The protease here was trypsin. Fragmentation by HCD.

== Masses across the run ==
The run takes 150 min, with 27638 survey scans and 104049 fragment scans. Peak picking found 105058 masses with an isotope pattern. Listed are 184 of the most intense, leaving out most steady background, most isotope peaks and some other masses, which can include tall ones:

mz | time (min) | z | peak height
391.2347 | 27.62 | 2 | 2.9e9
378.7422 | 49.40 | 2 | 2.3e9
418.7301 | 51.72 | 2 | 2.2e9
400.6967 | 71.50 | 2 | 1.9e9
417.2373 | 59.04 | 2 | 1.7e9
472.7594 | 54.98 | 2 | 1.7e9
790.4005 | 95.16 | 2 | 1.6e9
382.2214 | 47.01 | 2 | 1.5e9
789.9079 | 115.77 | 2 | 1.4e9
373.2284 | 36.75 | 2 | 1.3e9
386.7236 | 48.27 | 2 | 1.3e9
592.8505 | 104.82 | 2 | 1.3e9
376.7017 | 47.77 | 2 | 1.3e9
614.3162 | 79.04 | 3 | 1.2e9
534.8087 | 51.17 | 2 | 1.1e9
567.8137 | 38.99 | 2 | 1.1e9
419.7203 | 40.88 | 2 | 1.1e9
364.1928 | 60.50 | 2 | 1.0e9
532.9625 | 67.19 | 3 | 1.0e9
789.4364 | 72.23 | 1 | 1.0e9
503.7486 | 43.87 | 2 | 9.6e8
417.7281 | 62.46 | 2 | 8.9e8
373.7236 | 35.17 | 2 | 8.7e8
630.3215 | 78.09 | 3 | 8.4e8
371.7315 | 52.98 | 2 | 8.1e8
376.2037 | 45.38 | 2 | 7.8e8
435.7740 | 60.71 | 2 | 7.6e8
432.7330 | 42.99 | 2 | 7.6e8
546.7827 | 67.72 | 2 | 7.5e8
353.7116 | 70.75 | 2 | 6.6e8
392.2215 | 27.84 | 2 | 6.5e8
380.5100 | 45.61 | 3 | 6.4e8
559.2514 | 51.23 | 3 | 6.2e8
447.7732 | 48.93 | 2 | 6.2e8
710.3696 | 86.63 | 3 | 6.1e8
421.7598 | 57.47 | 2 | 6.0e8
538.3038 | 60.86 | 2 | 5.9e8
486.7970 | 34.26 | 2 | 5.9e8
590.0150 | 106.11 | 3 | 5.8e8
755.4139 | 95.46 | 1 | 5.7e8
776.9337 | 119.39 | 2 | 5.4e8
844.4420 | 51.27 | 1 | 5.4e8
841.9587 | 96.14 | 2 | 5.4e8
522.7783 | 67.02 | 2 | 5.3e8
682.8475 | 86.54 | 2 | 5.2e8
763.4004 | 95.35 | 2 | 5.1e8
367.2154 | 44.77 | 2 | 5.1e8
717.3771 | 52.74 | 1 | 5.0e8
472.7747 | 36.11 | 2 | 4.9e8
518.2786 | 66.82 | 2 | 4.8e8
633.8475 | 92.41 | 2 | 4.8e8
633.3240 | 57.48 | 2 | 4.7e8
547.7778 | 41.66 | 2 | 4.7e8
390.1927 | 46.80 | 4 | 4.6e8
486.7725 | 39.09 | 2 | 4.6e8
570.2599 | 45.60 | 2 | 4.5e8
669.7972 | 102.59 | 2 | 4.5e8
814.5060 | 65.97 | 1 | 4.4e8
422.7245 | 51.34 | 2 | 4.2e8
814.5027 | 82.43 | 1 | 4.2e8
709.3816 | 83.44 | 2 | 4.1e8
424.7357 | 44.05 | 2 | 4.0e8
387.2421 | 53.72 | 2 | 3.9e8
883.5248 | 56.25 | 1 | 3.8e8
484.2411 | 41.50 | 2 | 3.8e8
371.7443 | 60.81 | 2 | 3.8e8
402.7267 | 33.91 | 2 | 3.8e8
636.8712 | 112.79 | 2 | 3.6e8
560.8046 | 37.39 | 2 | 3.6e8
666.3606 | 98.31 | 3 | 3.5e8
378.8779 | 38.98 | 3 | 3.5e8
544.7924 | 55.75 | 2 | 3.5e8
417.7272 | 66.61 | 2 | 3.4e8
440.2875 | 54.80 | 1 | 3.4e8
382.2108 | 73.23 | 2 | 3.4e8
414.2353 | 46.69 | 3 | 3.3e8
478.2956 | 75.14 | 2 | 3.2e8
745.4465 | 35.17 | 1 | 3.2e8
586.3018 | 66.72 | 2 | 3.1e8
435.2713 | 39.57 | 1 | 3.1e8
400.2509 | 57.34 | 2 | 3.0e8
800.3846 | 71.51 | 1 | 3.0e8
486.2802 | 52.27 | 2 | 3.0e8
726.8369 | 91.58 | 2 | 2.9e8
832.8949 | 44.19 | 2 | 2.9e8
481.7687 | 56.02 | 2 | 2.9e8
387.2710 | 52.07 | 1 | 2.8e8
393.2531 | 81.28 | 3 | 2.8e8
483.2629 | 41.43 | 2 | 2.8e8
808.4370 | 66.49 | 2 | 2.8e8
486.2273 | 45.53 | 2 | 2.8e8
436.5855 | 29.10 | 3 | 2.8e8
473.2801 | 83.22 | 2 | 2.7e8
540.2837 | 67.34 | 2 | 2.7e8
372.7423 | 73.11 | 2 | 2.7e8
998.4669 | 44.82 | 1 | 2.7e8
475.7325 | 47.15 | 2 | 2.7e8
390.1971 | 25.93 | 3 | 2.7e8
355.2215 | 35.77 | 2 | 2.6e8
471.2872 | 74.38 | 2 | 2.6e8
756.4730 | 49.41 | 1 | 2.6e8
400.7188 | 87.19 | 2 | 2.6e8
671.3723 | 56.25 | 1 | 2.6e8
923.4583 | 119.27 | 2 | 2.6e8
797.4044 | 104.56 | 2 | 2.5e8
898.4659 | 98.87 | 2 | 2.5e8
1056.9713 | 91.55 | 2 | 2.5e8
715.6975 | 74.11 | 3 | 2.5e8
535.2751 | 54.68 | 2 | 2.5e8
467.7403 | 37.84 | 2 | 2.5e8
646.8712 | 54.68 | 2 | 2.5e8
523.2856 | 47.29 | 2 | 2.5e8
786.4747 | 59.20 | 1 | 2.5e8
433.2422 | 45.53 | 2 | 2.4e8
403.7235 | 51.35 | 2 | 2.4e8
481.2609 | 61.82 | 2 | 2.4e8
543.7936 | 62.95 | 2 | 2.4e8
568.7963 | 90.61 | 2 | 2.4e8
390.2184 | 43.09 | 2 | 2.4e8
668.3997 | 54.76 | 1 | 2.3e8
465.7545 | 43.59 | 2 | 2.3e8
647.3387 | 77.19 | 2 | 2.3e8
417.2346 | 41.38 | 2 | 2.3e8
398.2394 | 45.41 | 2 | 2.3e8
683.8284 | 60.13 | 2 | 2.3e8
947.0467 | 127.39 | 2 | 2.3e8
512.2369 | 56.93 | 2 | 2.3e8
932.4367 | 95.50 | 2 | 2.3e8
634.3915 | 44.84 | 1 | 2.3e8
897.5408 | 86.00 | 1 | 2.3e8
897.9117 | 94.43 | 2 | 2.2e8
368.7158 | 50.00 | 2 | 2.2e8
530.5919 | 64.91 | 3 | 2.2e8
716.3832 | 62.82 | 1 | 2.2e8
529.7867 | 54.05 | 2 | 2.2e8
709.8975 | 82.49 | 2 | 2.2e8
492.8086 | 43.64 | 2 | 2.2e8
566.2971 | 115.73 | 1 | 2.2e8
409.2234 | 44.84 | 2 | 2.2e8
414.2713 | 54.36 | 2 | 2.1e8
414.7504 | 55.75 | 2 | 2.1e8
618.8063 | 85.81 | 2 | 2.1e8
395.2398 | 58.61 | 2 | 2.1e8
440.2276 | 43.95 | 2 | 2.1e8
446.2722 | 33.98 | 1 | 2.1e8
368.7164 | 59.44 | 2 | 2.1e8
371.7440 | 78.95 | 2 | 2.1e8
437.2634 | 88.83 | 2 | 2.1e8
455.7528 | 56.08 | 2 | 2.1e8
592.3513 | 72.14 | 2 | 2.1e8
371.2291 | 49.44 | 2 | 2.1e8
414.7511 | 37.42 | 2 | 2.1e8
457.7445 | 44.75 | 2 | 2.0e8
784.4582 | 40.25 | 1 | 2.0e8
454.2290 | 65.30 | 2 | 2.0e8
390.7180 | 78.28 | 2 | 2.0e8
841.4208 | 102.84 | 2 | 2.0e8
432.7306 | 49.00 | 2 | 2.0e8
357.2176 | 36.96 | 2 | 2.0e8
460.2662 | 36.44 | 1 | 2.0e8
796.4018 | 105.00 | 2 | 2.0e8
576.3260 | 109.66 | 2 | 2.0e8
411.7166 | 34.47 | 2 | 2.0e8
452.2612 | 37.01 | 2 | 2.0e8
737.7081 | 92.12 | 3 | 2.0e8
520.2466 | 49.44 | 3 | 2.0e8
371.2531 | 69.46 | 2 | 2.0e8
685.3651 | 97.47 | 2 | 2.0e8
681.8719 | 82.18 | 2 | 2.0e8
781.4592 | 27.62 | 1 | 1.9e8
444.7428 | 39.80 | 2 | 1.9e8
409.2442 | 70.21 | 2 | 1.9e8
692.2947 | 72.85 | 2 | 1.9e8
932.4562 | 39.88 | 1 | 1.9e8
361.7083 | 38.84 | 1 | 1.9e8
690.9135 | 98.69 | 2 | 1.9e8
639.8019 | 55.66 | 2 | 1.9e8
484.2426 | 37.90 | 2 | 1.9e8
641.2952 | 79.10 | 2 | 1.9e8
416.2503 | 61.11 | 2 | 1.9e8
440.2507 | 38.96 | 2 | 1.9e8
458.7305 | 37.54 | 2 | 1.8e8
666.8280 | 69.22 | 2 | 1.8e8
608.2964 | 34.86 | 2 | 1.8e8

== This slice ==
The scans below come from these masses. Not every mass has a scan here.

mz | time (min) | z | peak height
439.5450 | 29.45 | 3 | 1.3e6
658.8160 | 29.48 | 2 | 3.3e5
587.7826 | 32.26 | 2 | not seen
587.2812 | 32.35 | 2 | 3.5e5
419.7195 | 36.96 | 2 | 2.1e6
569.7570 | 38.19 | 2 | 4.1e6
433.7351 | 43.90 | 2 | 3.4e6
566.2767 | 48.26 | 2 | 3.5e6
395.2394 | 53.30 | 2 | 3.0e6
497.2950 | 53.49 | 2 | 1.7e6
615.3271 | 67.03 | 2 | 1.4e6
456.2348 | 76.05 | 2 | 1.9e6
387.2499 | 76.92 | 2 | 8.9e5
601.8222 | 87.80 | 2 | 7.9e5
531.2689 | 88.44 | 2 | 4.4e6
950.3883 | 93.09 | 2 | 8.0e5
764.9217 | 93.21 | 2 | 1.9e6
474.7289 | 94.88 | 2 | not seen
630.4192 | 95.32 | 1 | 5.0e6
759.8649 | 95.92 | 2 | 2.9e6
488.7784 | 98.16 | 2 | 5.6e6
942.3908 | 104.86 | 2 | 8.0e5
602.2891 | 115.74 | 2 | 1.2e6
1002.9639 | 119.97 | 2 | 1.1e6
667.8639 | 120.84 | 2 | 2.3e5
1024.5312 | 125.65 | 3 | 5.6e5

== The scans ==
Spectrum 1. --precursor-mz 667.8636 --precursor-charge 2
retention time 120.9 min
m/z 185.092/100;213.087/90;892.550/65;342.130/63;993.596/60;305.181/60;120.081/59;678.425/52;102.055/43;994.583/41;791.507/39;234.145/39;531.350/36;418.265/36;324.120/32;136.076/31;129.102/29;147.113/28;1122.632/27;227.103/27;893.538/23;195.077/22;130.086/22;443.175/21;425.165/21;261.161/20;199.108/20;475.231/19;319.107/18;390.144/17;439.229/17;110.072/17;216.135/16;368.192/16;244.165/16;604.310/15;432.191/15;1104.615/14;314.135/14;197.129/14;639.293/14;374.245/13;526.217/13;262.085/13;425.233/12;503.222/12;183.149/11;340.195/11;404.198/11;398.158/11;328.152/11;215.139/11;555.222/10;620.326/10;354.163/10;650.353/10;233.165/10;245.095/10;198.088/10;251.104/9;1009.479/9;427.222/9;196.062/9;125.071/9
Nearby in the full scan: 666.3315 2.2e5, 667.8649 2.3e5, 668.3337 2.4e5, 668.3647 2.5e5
Identified fragments: y1 147.113, y2 234.145, y3 305.181, y4 418.265, y5 531.350, y6 678.425, y7 791.507, y8 892.550, y9 993.596, y10 1122.632, b2 213.087, b3 342.130, b4 443.175, y1-H2O 129.102, y1-NH3 130.086, y2-H2O 216.135, y10-H2O 1104.615, b2-H2O 195.077, b3-H2O 324.120, b4-H2O 425.165, b5-H2O 526.217, b6-H2O 639.293, a2 185.092, a3 314.135, internal TL-H2O 197.129, internal PE-CO 199.108, internal TL 215.139, internal PE 227.103, internal LF-CO 233.165, internal LF 261.161, internal PET 328.152, internal LFL 374.245, imm. E 102.055, imm. F 120.081
Best match: DPETTLFLIASK
Certainty: 99%

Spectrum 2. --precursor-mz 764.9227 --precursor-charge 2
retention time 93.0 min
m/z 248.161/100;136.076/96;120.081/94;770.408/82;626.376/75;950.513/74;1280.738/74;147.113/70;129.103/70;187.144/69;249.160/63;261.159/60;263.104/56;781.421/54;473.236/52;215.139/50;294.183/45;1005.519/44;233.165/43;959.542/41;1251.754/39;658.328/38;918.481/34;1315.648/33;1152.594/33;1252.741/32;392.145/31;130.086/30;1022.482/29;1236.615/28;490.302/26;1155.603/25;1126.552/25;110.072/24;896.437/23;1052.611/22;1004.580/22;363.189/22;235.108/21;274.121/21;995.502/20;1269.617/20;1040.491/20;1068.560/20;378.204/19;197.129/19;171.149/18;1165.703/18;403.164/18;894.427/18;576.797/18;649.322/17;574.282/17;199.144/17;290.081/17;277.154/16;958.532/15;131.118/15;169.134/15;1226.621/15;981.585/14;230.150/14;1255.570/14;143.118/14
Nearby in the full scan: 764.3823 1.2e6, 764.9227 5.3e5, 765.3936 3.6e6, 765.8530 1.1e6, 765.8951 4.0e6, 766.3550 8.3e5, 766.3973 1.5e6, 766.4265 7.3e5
Identified fragments: y1 147.113, y4 473.236, y5 574.282, y7 770.408, y10 1068.560, y11 1155.603, b2 261.159, y1-H2O 129.103, y1-NH3 130.086, a2 233.165, imm. F 120.081
Best match: IFLSGQIPVTPDNK
Certainty: 98%

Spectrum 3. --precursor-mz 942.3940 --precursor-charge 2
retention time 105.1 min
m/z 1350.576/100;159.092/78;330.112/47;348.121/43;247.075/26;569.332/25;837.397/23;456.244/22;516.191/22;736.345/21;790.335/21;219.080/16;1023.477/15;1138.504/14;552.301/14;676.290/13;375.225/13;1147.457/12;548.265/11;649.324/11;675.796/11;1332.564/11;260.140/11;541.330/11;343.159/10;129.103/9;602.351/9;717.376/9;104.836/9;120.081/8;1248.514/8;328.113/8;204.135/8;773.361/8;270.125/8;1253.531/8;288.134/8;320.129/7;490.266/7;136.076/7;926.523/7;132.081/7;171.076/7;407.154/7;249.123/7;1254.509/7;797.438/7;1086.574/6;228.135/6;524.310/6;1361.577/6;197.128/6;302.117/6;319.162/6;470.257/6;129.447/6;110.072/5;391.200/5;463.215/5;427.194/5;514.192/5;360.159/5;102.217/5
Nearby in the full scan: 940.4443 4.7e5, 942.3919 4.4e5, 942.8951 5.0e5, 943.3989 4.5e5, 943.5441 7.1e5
Identified fragments: y2 204.135, y3 319.162, y5 548.265, y7 736.345, y8 837.397, y9 1023.477, y10 1138.504, y11 1253.531, y12 1350.576, y12^2+ 675.796, b2 247.075, b3 348.121, y1-H2O 129.103, y12-H2O 1332.564, b3-H2O 330.112, b4-H2O 516.191, a2 219.080, a3 320.129, internal TW-CO 260.140, internal TW-H2O 270.125, internal TW 288.134, internal DW 302.117, internal PDD 328.113, internal WPDD 514.192, imm. W 159.092
Best match: DMTWPDDWTSTTQDGK
Certainty: 99%

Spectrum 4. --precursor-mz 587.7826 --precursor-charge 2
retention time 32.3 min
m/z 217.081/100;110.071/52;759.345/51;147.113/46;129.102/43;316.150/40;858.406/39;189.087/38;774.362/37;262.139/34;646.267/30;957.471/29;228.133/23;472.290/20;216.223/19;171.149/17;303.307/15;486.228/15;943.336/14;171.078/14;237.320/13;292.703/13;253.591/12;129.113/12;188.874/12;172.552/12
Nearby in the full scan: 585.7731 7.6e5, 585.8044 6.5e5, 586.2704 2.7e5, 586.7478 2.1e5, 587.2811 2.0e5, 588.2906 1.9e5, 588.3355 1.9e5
Identified fragments: y1 147.113, y2 262.139, y4 486.228, y5 646.267, y6 759.345, y7 858.406, y8 957.471, b2 217.081, b3 316.150, y1-H2O 129.102, a2 189.087, imm. H 110.071
Best match: SEVVLC[+57.0215]SHDK at M+1
Certainty: 99%

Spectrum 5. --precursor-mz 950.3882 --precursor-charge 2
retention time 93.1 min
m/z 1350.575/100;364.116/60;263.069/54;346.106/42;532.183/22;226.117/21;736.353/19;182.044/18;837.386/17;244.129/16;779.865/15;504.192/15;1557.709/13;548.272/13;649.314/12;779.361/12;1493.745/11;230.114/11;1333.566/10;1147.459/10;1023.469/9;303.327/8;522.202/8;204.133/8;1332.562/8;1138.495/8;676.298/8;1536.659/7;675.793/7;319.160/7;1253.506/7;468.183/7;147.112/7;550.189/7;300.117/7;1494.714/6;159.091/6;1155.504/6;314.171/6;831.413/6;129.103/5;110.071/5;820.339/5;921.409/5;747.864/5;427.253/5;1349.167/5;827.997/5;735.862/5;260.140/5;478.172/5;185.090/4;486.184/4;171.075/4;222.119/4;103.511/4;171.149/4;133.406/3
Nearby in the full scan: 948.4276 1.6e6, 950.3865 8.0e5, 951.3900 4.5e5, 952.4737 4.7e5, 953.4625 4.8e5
Against scan 3, this peptide measures about 15.99 Da heavier. Shared peaks include that scan's y5, y7, y8, y9, y10, y11, y12 and y12^2+. Moved by the same mass: that scan's b2 to 263.069, b3 to 364.116.
Identified fragments: y1 147.112, y2 204.133, y3 319.160, y5 548.272, y6 649.314, y7 736.353, y8 837.386, y9 1023.469, y10 1138.495, y11 1253.506, y12 1350.575, y12^2+ 675.793, y13 1536.659, b2 263.069, b3 364.116, b4 550.189, y1-H2O 129.103, y12-H2O 1332.562, y12-NH3 1333.566, b3-CH4SO 300.117, b3-H2O 346.106, b4-H2O 532.183, a4 522.202, internal TQ 230.114, imm. W 159.091, y12^2+ isotope 676.298
Best match: DM[+15.9949]TWPDDWTSTTQDGK
Certainty: 99%

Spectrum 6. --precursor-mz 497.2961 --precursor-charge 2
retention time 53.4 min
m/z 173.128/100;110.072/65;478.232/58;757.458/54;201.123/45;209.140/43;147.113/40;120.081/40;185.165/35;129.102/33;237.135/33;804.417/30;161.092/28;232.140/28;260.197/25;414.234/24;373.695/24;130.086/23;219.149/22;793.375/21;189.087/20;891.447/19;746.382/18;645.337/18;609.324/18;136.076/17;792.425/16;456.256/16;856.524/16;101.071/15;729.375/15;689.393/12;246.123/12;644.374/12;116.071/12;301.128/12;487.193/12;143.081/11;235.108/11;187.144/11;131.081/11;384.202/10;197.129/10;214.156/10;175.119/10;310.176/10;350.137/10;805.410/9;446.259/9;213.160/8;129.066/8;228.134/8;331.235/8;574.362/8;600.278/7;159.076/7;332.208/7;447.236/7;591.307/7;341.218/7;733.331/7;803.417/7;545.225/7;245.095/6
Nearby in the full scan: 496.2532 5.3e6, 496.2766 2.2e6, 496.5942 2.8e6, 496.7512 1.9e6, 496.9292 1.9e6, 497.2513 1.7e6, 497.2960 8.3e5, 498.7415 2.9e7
Identified fragments: y1 175.119, y2 232.140, y6 644.374, y7 757.458, y8 856.524, b2 237.135, b3-H2O 332.208, a2 209.140, imm. H 110.072
Best match: HVILLADGR
Certainty: 99%

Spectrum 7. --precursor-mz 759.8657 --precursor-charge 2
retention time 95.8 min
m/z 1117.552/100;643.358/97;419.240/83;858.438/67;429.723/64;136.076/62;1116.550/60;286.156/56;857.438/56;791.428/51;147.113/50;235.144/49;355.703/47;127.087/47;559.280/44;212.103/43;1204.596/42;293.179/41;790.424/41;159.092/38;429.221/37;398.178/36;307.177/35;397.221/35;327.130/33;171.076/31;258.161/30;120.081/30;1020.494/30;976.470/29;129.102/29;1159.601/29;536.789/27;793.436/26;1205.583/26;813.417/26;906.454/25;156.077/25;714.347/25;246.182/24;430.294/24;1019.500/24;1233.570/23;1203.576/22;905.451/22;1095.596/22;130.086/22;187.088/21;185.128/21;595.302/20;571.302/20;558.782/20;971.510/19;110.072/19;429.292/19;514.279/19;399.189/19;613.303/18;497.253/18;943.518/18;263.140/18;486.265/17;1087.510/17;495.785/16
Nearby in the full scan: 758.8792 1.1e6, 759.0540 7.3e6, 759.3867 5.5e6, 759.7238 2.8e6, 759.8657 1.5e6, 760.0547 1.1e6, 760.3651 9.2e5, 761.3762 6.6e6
Identified fragments: y1 156.077, y3 397.221, y5 613.303, y6 714.347, y7 813.417, y8 976.470, y10 1233.570, b2 286.156, b7 906.454, y9-NH3 1087.510, a2 258.161, imm. H 110.072, imm. Y 136.076, imm. W 159.092
Best match: VWEQYVTDTLQH
Certainty: 99%

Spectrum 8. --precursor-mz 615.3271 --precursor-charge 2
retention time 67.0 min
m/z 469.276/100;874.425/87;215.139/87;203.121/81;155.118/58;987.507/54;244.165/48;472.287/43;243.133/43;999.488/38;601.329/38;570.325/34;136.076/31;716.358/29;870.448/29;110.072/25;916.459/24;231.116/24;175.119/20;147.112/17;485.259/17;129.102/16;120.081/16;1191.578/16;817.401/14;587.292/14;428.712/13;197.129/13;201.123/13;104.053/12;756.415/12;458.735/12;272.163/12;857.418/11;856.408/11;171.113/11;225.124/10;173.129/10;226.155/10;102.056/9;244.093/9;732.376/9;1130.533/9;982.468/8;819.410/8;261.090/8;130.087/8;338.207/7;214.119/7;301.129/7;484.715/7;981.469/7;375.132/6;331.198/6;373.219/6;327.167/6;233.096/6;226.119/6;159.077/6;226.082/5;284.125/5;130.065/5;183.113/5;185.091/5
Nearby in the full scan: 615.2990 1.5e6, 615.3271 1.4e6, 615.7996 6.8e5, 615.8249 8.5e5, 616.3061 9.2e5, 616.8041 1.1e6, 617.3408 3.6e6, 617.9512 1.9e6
Identified fragments: y1 175.119, y4 472.287, y5 601.329, y6 716.358, y7 817.401, y8 874.425, y9 987.507, b2 243.133, y8-H2O 856.408, y8-H2O^2+ 428.712, b2-H2O 225.124, b3-H2O 338.207, a1 102.056, a2 215.139, y8-H2O isotope 857.418
Best match: EILGTDEPTVR
Certainty: 90%

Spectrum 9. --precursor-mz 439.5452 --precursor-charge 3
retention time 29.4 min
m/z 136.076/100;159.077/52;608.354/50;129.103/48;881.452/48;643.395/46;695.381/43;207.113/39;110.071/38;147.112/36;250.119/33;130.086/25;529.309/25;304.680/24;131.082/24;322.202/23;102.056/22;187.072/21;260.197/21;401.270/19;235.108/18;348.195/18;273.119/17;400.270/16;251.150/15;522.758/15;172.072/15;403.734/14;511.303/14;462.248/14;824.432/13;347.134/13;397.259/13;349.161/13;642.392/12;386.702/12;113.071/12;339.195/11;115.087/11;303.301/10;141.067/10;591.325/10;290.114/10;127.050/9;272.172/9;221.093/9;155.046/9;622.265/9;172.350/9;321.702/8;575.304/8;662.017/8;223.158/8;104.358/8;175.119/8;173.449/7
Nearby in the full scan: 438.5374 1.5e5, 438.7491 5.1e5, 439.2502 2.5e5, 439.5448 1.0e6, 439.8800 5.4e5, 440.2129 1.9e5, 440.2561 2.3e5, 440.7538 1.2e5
Identified fragments: y1 147.112, y2 260.197, y3 397.259, y4 511.303, y5 608.354, y5^2+ 304.680, y6 695.381, y6^2+ 348.195, y7 824.432, y8 881.452, y9^2+ 522.758, b2 159.077, b3 273.119, y1-H2O 129.103, y1-NH3 130.086, y5-NH3 591.325, y6-H2O^2+ 339.195, b2-H2O 141.067, a2 131.082, internal GN 172.072, internal GE 187.072, internal YG 221.093, internal HI-CO 223.158, internal HI 251.150, internal PNH 349.161, internal PNHI 462.248, imm. E 102.056, imm. H 110.071, imm. Y 136.076
Best match: TGNYGESPNHIK
Certainty: 99%

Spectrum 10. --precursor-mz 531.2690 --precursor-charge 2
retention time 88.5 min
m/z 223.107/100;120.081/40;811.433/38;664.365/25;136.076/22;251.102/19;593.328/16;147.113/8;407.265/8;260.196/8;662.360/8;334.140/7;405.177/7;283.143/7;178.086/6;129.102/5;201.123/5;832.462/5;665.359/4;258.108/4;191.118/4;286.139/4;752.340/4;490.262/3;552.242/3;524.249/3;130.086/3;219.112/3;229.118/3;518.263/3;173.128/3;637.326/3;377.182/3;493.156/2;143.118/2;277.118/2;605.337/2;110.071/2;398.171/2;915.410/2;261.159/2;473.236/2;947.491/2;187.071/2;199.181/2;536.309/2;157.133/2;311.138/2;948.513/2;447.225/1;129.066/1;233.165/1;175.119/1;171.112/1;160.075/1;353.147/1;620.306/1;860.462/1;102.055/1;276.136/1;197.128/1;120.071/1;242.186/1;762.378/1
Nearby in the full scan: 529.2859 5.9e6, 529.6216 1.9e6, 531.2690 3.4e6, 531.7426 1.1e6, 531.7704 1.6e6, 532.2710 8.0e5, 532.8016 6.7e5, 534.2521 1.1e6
Identified fragments: y1 147.113, y2 260.196, y3 407.265, y4 536.309, y5 593.328, y6 664.365, y7 811.433, b2 251.102, b3 398.171, y1-H2O 129.102, y1-NH3 130.086, y2-H2O 242.186, a2 223.107, internal AG 129.066, internal GE 187.071, internal FA-CO 191.118, internal FA 219.112, internal FL-CO 233.165, internal AGE 258.108, internal FL 261.159, internal FAG 276.136, internal EF 277.118, internal YF-CO 283.143, internal YF 311.138, internal GEF 334.140, internal FAGE 405.177, internal GEFL 447.225, imm. E 102.055, imm. F 120.081, imm. Y 136.076
Best match: SYFAGEFLK
Certainty: 99%

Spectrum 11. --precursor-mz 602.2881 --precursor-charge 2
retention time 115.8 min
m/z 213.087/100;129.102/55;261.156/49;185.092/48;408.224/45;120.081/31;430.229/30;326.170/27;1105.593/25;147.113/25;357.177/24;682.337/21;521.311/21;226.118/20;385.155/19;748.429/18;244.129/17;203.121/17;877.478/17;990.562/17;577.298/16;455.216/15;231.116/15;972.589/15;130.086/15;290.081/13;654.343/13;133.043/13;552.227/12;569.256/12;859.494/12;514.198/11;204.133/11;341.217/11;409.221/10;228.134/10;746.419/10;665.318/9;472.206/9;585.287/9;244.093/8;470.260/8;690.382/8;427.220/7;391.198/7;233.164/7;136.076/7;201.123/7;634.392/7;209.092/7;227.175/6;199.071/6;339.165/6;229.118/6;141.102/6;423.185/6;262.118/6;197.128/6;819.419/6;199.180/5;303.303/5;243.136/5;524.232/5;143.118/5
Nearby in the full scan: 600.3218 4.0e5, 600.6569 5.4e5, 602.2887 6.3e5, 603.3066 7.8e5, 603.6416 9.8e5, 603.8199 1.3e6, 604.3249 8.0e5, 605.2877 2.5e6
Identified fragments: y1 147.113, y2 204.133, y4 430.229, y5 577.298, y6 690.382, y7 819.419, b3 385.155, b4 514.198, y1-H2O 129.102, y1-NH3 130.086, a2 197.128, imm. F 120.081, imm. C(cam) 133.043
Best match: [-17.0265]-QLC[+57.0215]EIFPEGK
Certainty: 99%

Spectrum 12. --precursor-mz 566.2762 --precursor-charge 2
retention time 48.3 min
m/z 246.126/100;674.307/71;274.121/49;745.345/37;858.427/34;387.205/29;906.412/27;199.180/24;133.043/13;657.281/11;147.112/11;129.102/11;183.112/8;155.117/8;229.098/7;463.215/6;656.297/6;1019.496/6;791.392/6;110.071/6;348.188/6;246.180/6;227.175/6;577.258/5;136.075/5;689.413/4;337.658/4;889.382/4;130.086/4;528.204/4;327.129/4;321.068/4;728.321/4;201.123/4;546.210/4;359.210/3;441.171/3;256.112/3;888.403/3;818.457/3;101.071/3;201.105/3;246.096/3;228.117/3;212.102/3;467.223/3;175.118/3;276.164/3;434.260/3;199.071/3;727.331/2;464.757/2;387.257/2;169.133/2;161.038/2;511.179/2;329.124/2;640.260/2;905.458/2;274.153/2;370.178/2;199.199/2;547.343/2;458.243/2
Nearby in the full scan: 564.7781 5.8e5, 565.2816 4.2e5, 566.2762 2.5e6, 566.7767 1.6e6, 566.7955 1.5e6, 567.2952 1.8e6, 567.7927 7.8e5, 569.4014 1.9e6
Identified fragments: y1 147.112, y3 348.188, y4 463.215, y5 577.258, y6 674.307, y6^2+ 337.658, y7 745.345, y8 858.427, b2 274.121, b3 387.205, b4 458.243, y1-H2O 129.102, y1-NH3 130.086, y6-H2O 656.297, y6-NH3 657.281, y7-H2O 727.331, y7-NH3 728.321, b2-H2O 256.112, a1 133.043, a2 246.126, a3 359.210, internal LL-CO 199.180, internal PN 212.102, internal LL 227.175, internal PND 327.129, internal PNDN 441.171, internal PNDNS 528.204
Best match: C[+57.0215]LLAPNDNSK
Certainty: 99%

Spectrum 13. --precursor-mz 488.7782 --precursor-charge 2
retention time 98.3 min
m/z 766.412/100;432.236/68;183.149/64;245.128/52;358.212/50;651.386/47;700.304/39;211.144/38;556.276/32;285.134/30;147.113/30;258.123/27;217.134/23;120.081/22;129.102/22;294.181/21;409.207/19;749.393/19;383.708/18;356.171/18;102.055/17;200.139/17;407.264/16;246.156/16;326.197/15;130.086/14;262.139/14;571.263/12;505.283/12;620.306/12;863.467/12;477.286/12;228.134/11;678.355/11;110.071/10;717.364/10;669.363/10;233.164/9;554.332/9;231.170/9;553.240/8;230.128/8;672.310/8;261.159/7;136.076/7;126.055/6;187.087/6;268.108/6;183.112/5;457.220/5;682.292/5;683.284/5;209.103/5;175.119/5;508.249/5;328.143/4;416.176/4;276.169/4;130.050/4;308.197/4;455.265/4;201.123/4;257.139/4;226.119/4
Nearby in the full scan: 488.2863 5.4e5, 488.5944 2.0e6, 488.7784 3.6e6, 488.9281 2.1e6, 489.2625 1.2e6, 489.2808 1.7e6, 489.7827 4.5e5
Identified fragments: y1 147.113, y2 262.139, y3 409.207, y4 556.276, y5 669.363, y6 766.412, y6^2+ 383.708, y7 863.467, y7^2+ 432.236, b2 211.144, b3 308.197, y1-H2O 129.102, y1-NH3 130.086, y6-NH3 749.393, a2 183.149, internal IF-CO 233.164, internal IF 261.159, internal PIF 358.212, internal PPIF 455.265, internal PIFF 505.283, internal PIFFD 620.306, internal PPIFFD 717.364, imm. F 120.081
Best match: LPPIFFDK
Certainty: 99%

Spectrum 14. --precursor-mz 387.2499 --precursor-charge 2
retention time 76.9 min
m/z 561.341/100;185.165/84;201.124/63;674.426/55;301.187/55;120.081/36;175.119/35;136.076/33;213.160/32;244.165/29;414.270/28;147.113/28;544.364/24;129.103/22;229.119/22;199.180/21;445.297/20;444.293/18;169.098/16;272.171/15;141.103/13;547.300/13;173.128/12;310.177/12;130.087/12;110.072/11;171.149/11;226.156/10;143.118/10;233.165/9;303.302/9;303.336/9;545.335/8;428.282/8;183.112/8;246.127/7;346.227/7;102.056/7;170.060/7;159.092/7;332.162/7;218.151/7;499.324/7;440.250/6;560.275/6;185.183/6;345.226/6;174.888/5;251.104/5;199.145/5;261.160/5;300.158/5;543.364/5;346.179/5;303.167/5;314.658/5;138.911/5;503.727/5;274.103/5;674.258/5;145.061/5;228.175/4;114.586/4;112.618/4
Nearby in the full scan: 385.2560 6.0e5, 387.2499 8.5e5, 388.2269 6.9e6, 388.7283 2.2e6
Identified fragments: y1 147.113, y2 244.165, y3 301.187, y4 414.270, y5 561.341, y6 674.426, b2 213.160, y1-H2O 129.103, y1-NH3 130.087, y2-H2O 226.156, a2 185.165, internal LF-CO 233.165, internal LF 261.160, imm. F 120.081
Best match: VLFLGPK
Certainty: 99%

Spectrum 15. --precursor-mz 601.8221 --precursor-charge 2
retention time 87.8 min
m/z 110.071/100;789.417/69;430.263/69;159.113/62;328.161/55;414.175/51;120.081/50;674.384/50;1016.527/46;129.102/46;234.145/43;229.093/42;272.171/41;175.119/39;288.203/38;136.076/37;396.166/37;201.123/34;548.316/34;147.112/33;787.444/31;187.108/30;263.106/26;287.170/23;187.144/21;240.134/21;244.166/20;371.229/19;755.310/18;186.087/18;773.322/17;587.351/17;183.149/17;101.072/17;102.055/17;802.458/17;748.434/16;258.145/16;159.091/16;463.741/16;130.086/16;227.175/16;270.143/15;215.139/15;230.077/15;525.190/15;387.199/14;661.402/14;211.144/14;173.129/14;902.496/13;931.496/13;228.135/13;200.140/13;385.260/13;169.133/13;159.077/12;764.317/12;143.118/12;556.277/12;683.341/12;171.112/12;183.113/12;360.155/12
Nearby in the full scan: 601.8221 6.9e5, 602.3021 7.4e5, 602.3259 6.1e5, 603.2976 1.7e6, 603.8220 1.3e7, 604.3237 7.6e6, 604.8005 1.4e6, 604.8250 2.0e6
Identified fragments: y1 175.119, y2 288.203, y5 587.351, y6 674.384, y8 902.496, b2 187.108, a2 159.113
Best match: SVNDLSALDLR
Certainty: 90%

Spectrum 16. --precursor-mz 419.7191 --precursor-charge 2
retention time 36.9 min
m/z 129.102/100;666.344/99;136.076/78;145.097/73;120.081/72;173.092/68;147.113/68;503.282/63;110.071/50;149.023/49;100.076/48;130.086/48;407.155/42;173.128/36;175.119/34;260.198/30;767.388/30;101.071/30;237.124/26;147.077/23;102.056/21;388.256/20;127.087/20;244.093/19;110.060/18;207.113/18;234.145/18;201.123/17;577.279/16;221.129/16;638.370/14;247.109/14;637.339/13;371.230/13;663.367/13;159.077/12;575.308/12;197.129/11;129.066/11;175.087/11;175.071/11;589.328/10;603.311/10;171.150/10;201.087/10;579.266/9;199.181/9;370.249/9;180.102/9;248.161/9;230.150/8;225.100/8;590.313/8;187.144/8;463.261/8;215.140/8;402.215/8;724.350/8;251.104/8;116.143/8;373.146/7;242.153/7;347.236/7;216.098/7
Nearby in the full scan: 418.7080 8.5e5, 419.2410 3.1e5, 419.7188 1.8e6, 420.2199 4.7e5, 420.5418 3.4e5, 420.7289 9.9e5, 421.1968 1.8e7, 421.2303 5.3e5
Identified fragments: y1 147.113, y2 260.198, y3 388.256, y4 503.282, y5 666.344, y6 767.388, b2 173.092, y1-H2O 129.102, y1-NH3 130.086, y3-NH3 371.230, a2 145.097, internal YDQ 407.155, imm. Q 101.071, imm. Y 136.076
Best match: ATYDQIK
Certainty: 99%

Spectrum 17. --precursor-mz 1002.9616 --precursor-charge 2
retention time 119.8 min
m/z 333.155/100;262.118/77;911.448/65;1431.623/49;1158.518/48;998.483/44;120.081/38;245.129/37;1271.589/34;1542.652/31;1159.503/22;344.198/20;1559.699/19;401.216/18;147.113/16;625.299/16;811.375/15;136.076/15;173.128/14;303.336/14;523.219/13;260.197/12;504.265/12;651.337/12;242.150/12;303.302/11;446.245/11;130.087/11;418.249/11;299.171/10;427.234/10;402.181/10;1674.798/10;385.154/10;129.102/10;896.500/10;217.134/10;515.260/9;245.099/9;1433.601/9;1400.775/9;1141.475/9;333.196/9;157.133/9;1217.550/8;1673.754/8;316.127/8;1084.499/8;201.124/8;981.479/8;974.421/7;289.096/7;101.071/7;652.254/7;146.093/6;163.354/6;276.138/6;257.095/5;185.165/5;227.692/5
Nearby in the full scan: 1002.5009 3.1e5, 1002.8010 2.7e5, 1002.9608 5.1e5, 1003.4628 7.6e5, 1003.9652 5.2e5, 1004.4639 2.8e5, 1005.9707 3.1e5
Identified fragments: y1 147.113, y2 260.197, y4 504.265, y5 651.337, y7 911.448, y8 998.483, y9 1158.518, y10 1271.589, y11 1431.623, y12 1559.699, b2 262.118, b3 333.155, b4 446.245, y1-H2O 129.102, y1-NH3 130.087, y9-NH3 1141.475, y12-NH3 1542.652, b3-NH3 316.127, internal LQ 242.150, internal QC[+57.0215] 289.096, internal NAL 299.171, internal LQC[+57.0215] 402.181, internal LQC[+57.0215]L 515.260, internal PYFD 523.219, imm. Q 101.071, imm. F 120.081, imm. Y 136.076
Best match: FNALQC[+57.0215]LC[+57.0215]SPYFDELK
Certainty: 99%

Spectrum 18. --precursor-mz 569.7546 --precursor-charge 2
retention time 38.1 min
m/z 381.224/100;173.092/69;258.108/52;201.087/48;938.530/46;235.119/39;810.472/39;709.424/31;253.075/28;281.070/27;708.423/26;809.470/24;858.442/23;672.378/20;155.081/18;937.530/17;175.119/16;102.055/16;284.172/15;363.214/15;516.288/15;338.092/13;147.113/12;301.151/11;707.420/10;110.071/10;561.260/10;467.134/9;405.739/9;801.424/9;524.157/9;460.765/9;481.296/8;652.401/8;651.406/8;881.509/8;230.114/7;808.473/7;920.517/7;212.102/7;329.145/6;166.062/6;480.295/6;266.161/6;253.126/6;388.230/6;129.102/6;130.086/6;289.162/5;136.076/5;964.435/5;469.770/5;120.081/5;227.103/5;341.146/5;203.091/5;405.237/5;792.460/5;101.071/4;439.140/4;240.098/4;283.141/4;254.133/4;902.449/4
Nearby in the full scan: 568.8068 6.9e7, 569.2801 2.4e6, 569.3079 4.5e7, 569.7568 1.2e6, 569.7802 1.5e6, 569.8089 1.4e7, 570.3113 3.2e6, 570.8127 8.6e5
Identified fragments: y1 175.119, y2 289.162, y3 388.230, y4 516.288, y6 672.378, y7 801.424, y8 858.442, b2 281.070, b3 338.092, b4 467.134, b5 524.157, a2 253.075, a4 439.140, imm. Q 101.071, imm. E 102.055, imm. H 110.071
Best match: C[+39.9949]HGEGVQVNR
Certainty: 75%

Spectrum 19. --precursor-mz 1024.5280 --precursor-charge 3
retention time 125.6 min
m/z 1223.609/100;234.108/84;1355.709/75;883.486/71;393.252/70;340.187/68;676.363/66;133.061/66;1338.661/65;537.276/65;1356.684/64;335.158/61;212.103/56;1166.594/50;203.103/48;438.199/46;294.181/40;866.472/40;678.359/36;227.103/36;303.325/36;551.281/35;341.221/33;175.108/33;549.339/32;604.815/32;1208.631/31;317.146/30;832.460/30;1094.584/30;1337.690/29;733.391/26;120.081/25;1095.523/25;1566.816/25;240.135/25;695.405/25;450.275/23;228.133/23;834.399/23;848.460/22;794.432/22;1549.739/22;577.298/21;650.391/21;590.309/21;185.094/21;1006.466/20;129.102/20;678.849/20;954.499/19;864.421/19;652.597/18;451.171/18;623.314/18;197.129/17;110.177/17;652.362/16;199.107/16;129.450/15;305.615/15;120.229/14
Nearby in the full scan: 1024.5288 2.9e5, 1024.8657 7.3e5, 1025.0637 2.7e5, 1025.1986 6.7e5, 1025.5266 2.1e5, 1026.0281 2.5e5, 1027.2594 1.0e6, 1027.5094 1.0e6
Identified fragments: y1 133.061, y2 234.108, y3 335.158, y6 590.309, y9 883.486, y12 1166.594, b8 866.472, b10 1094.584, b11 1208.631, b11^2+ 604.815, b12 1355.709, b12^2+ 678.359, b14 1566.816, y3-H2O 317.146, b2-H2O 212.103, b8-H2O 848.460, b12-H2O 1337.690, b12-NH3 1338.661, b14-NH3 1549.739, internal PPV 294.181, internal PEL 340.187, internal PPVV 393.252, internal PNPE 438.199, internal PPVVGV 549.339, internal PNPEL 551.281, internal PDAPPV 577.298, imm. F 120.081
Best match: QTVHVTSIVENFPNPELPDAPPVVGVTTN
Certainty: 90%

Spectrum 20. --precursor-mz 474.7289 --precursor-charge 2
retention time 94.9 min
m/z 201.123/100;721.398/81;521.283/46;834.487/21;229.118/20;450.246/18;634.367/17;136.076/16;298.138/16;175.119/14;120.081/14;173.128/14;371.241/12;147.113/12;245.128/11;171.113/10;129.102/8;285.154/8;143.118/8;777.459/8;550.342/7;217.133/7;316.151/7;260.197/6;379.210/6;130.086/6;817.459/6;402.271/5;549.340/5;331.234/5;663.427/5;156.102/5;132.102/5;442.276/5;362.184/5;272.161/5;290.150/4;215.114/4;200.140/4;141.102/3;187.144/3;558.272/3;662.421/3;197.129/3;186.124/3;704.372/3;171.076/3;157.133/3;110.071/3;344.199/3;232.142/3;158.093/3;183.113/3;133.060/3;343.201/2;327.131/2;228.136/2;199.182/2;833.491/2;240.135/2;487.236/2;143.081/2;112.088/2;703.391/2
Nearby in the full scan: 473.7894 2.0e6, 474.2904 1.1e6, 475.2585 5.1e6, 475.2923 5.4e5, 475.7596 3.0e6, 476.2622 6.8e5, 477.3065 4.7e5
Identified fragments: none made
Best match: no reliable match
Part of the spectrum fits: LGNLFAALK [z=2] - y1 147.113, b2 171.113, y2 260.197, b3 285.154, y3 331.234, y4 402.271, y5 549.340, y6 662.421, y8 833.491

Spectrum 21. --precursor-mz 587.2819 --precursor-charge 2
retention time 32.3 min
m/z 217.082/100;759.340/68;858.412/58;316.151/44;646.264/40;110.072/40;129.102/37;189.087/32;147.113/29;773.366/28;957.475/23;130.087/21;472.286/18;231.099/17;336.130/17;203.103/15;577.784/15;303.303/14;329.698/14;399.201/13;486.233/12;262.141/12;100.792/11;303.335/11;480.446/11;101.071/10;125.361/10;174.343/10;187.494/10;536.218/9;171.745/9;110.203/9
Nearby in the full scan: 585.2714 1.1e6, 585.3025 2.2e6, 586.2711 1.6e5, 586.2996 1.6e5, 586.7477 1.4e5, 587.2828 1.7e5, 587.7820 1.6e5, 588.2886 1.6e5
Identified fragments: y1 147.113, y2 262.141, y3 399.201, y4 486.233, y5 646.264, y6 759.340, y7 858.412, y8 957.475, b2 217.082, b3 316.151, y1-H2O 129.102, y1-NH3 130.087, a2 189.087, imm. H 110.072
Best match: SEVVLC[+57.0215]SHDK
Certainty: 99%

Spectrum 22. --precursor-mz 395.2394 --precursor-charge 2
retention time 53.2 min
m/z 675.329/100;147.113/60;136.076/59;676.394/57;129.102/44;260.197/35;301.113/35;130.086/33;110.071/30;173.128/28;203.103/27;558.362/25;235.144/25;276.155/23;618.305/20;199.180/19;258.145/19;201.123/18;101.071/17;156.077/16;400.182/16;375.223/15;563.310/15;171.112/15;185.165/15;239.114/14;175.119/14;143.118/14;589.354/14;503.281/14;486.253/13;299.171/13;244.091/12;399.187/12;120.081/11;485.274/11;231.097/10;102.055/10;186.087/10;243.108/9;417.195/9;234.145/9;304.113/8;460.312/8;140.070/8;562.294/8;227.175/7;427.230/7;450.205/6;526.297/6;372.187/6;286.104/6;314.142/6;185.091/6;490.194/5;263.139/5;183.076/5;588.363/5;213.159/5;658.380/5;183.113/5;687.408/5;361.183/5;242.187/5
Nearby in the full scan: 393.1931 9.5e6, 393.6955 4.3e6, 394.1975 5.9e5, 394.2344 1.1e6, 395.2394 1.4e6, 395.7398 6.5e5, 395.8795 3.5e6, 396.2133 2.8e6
Identified fragments: y1 147.113, y2 260.197, y4 460.312, y5 589.354, b2 201.123, b4 417.195, y1-H2O 129.102, y1-NH3 130.086, y2-H2O 242.187, y6-H2O 658.380, b2-H2O 183.113, b4-H2O 399.187, a2 173.128, internal SES-H2O 286.104, internal SES 304.113, imm. E 102.055
Best match: LSESILK
Certainty: 55%
Close rivals: ISESLIK - 45%

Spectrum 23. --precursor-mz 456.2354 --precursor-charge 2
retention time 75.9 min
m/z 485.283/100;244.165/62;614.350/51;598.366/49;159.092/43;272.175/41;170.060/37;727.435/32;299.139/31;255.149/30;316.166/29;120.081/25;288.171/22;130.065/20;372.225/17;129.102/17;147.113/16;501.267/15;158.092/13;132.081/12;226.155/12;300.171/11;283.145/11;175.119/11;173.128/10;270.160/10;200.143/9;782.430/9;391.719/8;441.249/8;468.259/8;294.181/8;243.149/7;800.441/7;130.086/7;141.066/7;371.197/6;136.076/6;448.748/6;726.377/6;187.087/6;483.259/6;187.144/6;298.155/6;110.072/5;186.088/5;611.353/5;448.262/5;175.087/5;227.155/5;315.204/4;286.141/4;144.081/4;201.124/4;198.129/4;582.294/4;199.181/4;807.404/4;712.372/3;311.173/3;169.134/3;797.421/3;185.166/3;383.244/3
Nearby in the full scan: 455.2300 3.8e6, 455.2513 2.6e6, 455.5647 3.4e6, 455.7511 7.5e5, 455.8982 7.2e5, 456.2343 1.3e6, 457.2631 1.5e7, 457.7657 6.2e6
Identified fragments: y1 147.113, y2 294.181, y3 441.249, y5 611.353, y6 726.377, y7 797.421, b2 186.088, y1-H2O 129.102, y1-NH3 130.086, a2 158.092, imm. F 120.081
Best match: NADGIFFK
Certainty: 85%

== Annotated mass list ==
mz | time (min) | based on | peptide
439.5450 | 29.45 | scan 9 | TGNYGESPNHIK
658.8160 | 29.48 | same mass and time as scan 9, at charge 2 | TGNYGESPNHIK
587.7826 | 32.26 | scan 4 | SEVVLC[+57.0215]SHDK at M+1
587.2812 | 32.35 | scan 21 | SEVVLC[+57.0215]SHDK
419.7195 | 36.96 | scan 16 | ATYDQIK
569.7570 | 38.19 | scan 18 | C[+39.9949]HGEGVQVNR (uncertain)
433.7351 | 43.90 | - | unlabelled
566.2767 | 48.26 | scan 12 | C[+57.0215]LLAPNDNSK
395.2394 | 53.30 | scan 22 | LSESILK (I or L uncertain)
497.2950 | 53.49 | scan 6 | HVILLADGR
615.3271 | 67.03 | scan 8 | EILGTDEPTVR
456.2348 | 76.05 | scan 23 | NADGIFFK
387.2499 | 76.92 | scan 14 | VLFLGPK
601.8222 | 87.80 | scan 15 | SVNDLSALDLR
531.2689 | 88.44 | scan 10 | SYFAGEFLK
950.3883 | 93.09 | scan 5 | DM[+15.9949]TWPDDWTSTTQDGK
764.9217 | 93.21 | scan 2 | IFLSGQIPVTPDNK
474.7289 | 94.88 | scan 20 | unlabelled
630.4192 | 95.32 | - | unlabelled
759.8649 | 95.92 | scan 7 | VWEQYVTDTLQH
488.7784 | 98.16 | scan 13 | LPPIFFDK
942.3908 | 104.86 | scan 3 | DMTWPDDWTSTTQDGK
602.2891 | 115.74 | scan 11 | [-17.0265]-QLC[+57.0215]EIFPEGK
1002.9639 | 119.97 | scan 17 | FNALQC[+57.0215]LC[+57.0215]SPYFDELK
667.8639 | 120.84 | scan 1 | DPETTLFLIASK
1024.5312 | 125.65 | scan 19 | QTVHVTSIVENFPNPELPDAPPVVGVTTN